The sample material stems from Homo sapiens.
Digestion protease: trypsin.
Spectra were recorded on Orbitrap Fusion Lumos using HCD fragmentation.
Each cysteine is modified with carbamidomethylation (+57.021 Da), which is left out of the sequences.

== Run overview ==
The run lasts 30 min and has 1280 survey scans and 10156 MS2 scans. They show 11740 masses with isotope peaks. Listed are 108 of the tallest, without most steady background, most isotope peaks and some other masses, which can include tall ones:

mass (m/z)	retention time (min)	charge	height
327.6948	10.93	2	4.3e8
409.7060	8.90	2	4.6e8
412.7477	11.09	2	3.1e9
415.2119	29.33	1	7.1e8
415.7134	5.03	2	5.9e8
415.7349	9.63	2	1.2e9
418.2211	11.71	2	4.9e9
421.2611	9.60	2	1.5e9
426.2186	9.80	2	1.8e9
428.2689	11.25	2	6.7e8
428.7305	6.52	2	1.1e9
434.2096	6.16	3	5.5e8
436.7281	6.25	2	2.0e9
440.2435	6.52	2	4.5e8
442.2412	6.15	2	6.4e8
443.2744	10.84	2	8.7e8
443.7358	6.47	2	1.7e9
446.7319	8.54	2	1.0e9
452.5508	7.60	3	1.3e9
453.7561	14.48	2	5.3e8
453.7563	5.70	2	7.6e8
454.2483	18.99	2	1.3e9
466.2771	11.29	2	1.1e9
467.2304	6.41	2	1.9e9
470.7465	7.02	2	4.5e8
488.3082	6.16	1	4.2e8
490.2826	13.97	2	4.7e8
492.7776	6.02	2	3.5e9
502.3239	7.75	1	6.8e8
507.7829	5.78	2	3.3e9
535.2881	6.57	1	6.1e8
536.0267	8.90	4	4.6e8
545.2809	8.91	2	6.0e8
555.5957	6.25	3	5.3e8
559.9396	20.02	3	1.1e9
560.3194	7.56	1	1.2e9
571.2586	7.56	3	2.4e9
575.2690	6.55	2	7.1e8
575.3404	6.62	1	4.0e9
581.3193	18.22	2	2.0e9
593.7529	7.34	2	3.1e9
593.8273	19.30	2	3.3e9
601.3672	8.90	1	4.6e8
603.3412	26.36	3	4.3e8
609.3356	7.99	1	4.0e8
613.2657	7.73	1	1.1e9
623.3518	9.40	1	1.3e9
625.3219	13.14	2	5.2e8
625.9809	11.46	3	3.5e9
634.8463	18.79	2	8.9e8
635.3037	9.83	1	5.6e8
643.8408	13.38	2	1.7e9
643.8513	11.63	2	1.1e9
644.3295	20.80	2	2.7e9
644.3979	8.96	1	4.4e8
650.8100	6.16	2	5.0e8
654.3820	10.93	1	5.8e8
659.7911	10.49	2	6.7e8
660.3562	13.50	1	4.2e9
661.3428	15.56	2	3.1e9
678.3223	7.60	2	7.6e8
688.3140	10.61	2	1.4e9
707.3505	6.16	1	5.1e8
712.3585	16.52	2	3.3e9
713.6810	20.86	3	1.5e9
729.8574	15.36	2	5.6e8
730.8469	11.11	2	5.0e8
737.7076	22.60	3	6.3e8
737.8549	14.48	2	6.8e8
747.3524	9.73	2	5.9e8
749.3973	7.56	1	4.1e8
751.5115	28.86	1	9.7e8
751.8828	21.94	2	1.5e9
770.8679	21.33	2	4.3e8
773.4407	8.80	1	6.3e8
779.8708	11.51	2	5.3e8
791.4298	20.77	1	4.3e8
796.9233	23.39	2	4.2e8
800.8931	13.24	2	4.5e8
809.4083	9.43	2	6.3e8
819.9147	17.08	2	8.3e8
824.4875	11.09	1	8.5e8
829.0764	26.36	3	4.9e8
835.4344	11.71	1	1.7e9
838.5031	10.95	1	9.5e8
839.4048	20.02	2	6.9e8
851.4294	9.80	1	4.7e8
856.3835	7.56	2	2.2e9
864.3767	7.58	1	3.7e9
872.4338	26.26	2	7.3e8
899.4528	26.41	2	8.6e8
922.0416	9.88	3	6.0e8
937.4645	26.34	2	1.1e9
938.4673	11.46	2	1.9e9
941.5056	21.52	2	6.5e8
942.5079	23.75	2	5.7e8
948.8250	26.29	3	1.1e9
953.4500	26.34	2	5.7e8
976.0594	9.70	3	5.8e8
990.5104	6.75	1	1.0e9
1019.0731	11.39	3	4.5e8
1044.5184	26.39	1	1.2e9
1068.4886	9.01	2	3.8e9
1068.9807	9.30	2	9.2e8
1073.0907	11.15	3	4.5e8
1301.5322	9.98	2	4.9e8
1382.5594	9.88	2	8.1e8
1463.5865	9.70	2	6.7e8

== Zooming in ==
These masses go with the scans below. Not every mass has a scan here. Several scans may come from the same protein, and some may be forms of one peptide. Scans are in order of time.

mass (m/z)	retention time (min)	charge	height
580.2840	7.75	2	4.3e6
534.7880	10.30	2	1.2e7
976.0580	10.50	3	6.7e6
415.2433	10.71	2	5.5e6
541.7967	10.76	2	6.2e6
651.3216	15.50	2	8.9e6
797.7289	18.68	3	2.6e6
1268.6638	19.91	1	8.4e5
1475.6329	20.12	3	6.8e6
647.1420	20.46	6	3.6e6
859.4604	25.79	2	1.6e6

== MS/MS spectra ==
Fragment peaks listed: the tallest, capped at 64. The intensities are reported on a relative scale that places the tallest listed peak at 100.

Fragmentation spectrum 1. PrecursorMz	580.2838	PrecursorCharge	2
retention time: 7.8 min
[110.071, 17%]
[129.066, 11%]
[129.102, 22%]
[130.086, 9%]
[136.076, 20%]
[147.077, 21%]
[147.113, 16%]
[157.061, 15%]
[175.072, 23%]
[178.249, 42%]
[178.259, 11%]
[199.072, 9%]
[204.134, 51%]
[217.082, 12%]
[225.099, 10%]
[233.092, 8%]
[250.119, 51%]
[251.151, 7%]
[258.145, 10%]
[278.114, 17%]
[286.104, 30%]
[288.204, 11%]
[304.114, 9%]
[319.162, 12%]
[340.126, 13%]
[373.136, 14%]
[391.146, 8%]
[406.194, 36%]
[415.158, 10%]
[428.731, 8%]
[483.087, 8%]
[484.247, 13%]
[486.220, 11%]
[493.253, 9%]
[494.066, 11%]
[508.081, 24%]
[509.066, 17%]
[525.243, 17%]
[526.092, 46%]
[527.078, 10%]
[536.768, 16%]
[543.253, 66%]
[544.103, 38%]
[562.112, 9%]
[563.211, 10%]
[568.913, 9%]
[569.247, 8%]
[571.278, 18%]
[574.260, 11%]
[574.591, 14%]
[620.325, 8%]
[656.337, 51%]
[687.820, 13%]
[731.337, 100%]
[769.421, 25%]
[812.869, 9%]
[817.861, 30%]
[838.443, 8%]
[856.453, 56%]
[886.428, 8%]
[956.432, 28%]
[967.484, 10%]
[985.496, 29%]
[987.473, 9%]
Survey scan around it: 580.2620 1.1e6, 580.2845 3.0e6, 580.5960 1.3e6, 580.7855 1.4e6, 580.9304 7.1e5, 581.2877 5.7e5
Peak assignments:
* 110.07 = Imm-H
* 129.10 = y1-H2O
* 130.09 = y1-NH3
* 147.08 = a2
* 147.11 = y1
* 157.06 = b2-H2O
* 175.07 = b2
* 199.07 = internal SQ(+0.98)-H2O
* 204.13 = y2
* 217.08 = internal SQ(+0.98)
* 225.10 = internal HS
* 251.15 = internal LH
* 286.10 = b3-H2O
* 304.11 = b3
* 319.16 = y3
* 340.13 = internal HSD
* 373.14 = b4-H2O
* 391.15 = b4
* 406.19 = y4
* 428.73 = y8(2+)
* 484.25 = y9-H2O(2+)
* 486.22 = b5-H2O
* 493.25 = y9(2+)
* 525.24 = y5-H2O
* 536.77 = y10(2+)
* 543.25 = y5
* 571.28 = p-H2O(2+)
* 656.34 = y6
* 769.42 = y7
* 838.44 = y8-H2O
* 856.45 = y8
* 956.43 = b9
* 967.48 = y9-H2O
* 985.50 = y9
Assignment: SSQ(+0.98)SLLHSDGK, probability 99%

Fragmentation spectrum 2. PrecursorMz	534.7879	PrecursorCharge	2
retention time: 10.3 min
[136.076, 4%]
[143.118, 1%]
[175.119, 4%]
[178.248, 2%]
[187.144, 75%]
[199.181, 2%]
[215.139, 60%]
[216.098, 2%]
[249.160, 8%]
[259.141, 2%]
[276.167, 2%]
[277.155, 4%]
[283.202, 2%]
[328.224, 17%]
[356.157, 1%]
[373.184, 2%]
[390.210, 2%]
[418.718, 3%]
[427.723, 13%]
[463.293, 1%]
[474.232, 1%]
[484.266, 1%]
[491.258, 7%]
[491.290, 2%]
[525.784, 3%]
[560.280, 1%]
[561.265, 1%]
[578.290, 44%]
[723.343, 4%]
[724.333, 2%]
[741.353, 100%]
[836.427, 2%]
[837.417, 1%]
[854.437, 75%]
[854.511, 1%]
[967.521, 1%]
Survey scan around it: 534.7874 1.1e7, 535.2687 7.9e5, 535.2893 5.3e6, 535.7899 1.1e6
Peak assignments:
* 136.08 = Imm-Y
* 175.12 = y1
* 187.14 = a2
* 215.14 = b2
* 216.10 = internal TN
* 249.16 = internal IY-CO
* 259.14 = y2-NH3
* 276.17 = y2
* 277.16 = internal IY
* 328.22 = b3
* 373.18 = y3-NH3
* 390.21 = y3
* 418.72 = y7-H2O(2+)
* 427.72 = y7(2+)
* 463.29 = a4
* 474.23 = y4-NH3
* 484.27 = y8(2+)
* 491.26 = y4
* 491.29 = b4
* 525.78 = p-H2O(2+)
* 560.28 = y5-H2O
* 561.27 = y5-NH3
* 578.29 = y5
* 723.34 = y6-H2O
* 724.33 = y6-NH3
* 741.35 = y6
* 836.43 = y7-H2O
* 837.42 = y7-NH3
* 854.44 = y7
* 967.52 = y8
Assignment: TLIYSTNTR, probability 99%

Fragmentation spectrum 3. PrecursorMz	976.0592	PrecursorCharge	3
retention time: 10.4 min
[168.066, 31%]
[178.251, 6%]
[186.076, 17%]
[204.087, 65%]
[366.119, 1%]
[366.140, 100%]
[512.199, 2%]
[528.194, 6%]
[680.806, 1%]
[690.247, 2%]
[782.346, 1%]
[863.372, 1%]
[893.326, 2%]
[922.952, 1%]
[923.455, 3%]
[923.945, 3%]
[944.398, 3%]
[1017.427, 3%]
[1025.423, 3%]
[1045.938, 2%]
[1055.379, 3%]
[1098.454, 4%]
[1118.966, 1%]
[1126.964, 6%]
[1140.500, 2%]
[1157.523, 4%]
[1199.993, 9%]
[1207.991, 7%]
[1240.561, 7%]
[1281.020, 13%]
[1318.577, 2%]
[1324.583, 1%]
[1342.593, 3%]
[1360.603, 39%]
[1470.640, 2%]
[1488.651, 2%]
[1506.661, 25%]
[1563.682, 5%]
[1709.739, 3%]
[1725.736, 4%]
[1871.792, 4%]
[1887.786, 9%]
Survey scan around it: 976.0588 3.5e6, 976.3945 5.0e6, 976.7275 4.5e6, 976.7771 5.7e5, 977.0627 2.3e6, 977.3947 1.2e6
Peak assignments: -
Assignment: unknown

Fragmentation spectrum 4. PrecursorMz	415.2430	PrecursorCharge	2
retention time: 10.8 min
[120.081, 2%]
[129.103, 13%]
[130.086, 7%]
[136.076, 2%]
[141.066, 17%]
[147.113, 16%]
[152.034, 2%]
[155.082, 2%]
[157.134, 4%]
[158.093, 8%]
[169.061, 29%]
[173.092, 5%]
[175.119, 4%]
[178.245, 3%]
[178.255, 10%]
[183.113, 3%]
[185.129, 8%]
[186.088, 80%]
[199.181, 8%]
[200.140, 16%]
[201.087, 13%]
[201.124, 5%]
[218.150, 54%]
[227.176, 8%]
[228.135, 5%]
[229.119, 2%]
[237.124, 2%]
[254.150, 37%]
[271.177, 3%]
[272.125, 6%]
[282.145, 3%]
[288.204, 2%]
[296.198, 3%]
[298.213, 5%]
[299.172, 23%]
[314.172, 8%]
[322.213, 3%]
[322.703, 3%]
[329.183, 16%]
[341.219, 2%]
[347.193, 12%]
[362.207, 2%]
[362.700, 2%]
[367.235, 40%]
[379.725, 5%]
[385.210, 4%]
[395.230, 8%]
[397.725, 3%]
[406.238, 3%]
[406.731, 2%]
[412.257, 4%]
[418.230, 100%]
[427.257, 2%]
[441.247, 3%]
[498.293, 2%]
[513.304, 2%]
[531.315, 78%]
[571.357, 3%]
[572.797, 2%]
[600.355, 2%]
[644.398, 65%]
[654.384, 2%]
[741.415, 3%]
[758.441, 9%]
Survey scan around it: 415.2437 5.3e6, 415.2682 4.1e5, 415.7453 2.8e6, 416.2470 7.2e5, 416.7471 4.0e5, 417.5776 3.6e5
Peak assignments:
* 129.10 = y1-H2O
* 130.09 = y1-NH3
* 147.11 = y1
* 200.14 = y2-H2O
* 201.12 = y2-NH3
* 218.15 = y2
* 272.13 = internal AEA
* 329.18 = y3-H2O
* 347.19 = y3
* 395.23 = b4-NH3
* 406.24 = p-H2O(2+)
* 406.73 = p-NH3(2+)
* 412.26 = b4
* 418.23 = y4
Assignment: SPVKAEAK, probability 90%

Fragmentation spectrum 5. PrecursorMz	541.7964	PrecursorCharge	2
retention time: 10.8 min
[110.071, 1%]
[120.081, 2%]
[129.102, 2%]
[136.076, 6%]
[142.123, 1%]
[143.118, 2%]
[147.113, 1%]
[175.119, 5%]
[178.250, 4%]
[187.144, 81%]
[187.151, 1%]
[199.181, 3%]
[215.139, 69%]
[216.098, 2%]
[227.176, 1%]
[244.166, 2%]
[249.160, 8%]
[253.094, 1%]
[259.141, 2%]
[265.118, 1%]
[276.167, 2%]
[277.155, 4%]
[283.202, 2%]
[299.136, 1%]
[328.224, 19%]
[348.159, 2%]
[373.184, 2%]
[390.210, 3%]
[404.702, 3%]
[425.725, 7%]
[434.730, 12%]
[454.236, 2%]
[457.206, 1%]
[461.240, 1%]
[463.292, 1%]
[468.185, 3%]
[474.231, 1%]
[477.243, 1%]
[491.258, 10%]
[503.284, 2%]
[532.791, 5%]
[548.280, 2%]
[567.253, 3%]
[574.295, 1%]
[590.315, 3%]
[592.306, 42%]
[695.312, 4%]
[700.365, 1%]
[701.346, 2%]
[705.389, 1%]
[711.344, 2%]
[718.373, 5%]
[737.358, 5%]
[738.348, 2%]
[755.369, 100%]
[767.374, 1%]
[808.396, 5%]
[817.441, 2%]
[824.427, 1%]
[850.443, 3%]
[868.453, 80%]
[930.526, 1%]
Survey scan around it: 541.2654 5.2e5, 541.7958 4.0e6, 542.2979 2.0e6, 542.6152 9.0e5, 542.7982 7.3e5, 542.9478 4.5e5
Peak assignments: -
Assignment: no reliable match

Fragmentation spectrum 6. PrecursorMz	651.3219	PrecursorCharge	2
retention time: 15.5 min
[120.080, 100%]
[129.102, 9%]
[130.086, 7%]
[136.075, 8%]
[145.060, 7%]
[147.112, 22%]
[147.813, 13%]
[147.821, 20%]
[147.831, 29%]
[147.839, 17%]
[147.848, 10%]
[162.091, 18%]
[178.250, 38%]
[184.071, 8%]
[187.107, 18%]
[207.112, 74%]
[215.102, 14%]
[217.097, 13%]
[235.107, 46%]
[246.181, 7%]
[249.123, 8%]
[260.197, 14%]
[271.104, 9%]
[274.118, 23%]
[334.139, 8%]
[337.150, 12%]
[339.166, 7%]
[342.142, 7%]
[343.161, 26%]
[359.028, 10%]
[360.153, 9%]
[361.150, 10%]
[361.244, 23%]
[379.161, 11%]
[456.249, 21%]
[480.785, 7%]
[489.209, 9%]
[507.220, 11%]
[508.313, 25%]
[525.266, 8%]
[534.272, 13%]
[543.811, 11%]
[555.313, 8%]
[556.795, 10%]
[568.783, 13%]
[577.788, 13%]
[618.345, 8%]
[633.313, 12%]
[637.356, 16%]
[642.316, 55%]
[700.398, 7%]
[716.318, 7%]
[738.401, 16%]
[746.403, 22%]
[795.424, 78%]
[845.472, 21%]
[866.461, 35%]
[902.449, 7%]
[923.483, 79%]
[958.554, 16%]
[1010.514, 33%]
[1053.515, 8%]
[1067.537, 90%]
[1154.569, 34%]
Peak assignments: -
Assignment: no confident match

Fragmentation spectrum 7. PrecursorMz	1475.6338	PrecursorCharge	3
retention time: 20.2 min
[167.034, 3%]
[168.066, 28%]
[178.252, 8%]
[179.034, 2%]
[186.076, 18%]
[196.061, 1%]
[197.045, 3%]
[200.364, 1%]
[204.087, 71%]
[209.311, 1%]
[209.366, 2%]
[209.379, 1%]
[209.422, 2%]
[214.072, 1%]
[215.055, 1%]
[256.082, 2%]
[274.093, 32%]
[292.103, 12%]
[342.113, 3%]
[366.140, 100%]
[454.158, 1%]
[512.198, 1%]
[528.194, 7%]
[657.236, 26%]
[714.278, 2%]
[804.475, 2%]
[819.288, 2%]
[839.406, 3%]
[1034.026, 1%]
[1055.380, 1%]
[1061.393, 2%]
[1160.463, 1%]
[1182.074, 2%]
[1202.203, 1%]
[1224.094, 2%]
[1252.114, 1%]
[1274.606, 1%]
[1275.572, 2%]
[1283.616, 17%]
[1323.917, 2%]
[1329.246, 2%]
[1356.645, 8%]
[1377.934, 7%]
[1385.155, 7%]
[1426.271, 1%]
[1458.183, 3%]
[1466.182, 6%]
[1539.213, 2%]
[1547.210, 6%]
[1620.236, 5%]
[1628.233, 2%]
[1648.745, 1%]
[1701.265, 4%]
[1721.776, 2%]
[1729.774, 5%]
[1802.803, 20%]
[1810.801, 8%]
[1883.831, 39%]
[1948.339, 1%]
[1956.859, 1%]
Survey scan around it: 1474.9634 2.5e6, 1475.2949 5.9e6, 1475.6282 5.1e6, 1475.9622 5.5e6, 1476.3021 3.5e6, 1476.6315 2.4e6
Peak assignments:
* 168.07 = oxonium HexNAc-2H2O
* 186.08 = oxonium HexNAc-H2O
* 204.09 = oxonium HexNAc
* 274.09 = oxonium NeuAc-H2O
* 292.10 = oxonium NeuAc
* 342.11 = y2
* 366.14 = oxonium HexHexNAc
* 512.20 = oxonium HexHexNAcFuc
* 528.19 = oxonium Hex2HexNAc
* 657.24 = oxonium HexHexNAcNeuAc
* 714.28 = y6
* 804.48 = b8
* 1061.39 = y9
* 1160.46 = y10
* 1182.07 = Y0(2+)
* 1283.62 = Y1(2+)
* 1356.65 = Y1+Fuc(2+)
* 1385.16 = Y2(2+)
* 1458.18 = Y2+Fuc(2+)
* 1466.18 = Y3(2+)
* 1547.21 = Y4(2+)
* 1628.23 = Y5(2+)
Assignment: LAGKPTHVN(+2059.73)VSVVM(+15.99)AEVDGTCY at M+2, probability 90%

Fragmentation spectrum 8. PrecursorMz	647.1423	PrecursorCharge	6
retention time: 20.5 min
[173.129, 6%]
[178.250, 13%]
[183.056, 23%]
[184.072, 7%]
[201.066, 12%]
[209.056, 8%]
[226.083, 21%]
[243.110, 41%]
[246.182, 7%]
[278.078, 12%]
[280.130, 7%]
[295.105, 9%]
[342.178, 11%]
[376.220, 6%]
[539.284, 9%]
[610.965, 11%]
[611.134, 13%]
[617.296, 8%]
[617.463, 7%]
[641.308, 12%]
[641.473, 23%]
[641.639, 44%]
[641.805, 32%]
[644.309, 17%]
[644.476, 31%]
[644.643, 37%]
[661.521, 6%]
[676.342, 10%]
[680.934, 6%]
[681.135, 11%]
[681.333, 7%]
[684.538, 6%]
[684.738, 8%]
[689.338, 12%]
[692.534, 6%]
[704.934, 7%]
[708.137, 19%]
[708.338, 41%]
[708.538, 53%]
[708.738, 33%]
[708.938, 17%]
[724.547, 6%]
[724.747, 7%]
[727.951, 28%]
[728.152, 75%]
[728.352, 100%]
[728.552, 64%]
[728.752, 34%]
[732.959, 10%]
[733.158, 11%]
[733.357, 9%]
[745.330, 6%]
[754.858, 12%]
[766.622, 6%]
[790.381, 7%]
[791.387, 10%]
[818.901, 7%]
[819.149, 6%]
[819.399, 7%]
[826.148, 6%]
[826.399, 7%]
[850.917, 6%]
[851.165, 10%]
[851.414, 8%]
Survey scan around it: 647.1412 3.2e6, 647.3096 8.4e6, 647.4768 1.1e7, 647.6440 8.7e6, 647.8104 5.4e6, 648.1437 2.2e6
Peak assignments: -
Assignment: unknown

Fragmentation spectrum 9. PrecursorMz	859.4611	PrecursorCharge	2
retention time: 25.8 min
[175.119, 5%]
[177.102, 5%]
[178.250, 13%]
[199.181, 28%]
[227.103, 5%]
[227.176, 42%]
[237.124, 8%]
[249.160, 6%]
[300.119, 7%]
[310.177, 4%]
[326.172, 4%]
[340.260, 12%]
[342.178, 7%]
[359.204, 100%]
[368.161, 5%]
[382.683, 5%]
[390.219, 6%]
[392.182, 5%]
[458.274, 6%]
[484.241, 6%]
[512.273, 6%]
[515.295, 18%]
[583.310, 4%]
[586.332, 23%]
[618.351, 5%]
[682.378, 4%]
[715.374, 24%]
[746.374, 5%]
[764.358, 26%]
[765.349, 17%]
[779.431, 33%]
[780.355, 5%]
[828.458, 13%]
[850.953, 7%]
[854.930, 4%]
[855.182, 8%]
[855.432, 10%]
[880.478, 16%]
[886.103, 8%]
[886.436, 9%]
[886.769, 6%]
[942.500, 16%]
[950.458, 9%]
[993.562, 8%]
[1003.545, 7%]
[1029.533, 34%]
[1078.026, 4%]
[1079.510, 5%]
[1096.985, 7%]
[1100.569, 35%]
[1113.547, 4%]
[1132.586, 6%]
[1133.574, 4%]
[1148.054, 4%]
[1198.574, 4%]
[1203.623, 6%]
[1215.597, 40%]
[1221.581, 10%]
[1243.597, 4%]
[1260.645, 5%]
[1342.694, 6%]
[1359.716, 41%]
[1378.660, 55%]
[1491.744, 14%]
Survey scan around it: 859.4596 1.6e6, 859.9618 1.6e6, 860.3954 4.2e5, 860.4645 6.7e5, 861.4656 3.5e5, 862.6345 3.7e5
Peak assignments:
* 175.12 = y1
* 199.18 = a2
* 227.18 = b2
* 340.26 = b3
* 342.18 = y3-NH3
* 359.20 = y3
* 458.27 = y4
* 515.30 = y5
* 746.37 = y14(2+)
* 850.95 = p-NH3(2+)
* 1198.57 = y12-NH3
* 1203.62 = b11
* 1215.60 = y12
* 1260.65 = b12
* 1342.69 = b13-NH3
* 1359.72 = b13
* 1378.66 = y13
* 1491.74 = y14
Assignment: LLIYGASNLE(+14.02)DGVPSR, probability 20%; LLIYGASNLED(+14.02)GVPSR, probability 15%; anything else, probability 65%
Localization is not certain.

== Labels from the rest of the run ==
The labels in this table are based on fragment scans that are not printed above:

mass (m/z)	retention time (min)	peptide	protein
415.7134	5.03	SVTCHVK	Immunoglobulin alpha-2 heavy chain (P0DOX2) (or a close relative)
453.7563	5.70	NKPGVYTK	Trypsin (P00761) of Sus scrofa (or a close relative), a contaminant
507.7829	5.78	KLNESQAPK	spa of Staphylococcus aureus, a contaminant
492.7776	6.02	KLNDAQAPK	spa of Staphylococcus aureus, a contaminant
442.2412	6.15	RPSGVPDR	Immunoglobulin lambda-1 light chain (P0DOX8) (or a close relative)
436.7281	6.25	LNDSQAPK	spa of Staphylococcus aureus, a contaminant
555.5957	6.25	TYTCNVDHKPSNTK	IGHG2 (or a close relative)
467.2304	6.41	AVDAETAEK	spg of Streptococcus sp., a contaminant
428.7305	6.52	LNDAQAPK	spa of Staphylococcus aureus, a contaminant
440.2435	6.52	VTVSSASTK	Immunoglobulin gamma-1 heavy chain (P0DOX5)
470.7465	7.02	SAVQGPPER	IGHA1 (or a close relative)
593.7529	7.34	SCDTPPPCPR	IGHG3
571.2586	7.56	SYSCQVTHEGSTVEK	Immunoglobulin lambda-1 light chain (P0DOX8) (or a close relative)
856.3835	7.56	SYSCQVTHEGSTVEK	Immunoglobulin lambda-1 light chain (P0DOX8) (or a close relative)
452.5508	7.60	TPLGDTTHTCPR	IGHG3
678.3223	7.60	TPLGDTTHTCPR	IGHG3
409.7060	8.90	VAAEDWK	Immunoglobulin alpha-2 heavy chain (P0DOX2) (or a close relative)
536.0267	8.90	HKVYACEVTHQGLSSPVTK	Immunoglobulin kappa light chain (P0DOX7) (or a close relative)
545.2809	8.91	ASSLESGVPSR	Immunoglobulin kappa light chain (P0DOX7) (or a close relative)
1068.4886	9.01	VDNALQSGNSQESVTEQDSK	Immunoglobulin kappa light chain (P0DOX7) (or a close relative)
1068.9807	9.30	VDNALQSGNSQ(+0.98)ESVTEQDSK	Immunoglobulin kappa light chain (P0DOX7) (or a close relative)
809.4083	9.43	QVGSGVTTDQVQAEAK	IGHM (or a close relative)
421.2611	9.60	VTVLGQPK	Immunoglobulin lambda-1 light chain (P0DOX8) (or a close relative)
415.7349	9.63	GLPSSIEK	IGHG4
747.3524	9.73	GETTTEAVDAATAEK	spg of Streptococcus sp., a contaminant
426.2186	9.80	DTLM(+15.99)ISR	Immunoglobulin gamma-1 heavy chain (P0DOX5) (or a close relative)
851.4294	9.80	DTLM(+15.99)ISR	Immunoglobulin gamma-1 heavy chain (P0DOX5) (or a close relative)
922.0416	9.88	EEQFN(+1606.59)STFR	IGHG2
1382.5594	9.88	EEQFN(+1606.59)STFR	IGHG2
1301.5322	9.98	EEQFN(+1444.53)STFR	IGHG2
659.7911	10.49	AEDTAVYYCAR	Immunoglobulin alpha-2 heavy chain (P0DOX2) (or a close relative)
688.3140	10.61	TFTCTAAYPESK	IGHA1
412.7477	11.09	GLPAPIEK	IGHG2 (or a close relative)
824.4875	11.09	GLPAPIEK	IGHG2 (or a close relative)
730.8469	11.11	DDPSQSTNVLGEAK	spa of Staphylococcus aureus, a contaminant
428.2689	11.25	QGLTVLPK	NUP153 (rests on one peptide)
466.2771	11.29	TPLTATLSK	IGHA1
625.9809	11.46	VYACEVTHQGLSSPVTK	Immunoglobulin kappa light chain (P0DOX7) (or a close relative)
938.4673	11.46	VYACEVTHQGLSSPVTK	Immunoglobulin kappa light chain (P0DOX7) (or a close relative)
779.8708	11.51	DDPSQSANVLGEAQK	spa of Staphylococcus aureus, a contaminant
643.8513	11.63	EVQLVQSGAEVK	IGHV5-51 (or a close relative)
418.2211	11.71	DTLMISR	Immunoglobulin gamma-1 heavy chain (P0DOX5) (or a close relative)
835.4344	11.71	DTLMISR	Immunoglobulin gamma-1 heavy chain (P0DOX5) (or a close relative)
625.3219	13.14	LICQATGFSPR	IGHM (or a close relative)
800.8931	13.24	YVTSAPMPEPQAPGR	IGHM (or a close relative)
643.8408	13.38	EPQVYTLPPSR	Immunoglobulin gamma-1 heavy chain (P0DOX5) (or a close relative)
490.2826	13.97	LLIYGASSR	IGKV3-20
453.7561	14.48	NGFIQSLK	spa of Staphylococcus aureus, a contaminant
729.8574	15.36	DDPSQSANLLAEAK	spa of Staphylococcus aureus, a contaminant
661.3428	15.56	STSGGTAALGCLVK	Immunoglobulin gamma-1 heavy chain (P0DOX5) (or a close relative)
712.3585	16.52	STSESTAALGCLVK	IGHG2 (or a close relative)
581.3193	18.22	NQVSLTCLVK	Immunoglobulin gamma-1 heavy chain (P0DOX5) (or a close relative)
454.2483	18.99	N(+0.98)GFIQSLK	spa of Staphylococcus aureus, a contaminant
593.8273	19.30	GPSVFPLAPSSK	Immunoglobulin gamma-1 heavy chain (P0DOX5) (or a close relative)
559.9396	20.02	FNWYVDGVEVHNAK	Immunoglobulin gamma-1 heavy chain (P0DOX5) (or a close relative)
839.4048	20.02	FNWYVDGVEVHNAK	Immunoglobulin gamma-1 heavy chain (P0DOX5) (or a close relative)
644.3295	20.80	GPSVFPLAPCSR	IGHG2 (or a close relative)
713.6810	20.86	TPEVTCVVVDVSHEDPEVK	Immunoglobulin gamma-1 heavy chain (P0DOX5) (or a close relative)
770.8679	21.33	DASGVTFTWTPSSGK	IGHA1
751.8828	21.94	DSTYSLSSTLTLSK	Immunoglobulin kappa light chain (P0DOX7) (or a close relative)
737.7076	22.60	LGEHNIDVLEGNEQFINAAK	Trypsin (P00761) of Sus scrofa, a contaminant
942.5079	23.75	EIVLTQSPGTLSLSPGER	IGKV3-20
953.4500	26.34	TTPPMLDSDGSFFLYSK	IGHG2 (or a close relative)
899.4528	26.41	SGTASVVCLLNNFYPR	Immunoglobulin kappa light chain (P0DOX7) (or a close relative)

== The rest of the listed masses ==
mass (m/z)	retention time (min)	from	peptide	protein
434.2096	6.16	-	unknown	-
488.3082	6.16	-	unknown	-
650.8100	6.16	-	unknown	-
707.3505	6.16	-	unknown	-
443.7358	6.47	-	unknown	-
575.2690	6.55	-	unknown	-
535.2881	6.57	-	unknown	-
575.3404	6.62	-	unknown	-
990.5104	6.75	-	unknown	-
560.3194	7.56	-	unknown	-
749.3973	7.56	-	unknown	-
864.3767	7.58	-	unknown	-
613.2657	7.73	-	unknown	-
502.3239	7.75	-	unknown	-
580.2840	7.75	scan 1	SSQ(+0.98)SLLHSDGK	IGKV2D-29 (or a close relative)
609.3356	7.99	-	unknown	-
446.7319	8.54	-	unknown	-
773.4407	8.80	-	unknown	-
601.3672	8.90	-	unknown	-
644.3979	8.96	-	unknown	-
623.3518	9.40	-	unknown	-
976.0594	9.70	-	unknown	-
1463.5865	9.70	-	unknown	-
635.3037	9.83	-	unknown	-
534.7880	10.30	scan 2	TLIYSTNTR	IGLV8-61
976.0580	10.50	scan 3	unknown	-
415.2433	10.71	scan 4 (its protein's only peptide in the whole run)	SPVKAEAK	NEFH (rests on one peptide)
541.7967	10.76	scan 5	unknown	-
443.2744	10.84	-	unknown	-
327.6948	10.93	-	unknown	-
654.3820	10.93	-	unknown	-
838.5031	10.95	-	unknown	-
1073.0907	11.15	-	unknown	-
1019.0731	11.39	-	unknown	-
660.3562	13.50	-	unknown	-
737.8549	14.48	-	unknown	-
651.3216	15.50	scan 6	unknown	-
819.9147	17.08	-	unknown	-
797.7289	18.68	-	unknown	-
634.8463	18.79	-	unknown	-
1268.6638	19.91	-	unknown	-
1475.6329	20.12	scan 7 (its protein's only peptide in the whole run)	LAGKPTHVN(+2059.73)VSVVM(+15.99)AEVDGTCY at M+2	IGHA1 (rests on one peptide)
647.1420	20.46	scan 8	unknown	-
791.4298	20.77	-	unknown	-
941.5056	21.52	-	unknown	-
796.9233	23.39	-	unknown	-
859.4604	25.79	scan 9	LLIYGASNLE(+14.02)DGVPSR (only a guess)	-
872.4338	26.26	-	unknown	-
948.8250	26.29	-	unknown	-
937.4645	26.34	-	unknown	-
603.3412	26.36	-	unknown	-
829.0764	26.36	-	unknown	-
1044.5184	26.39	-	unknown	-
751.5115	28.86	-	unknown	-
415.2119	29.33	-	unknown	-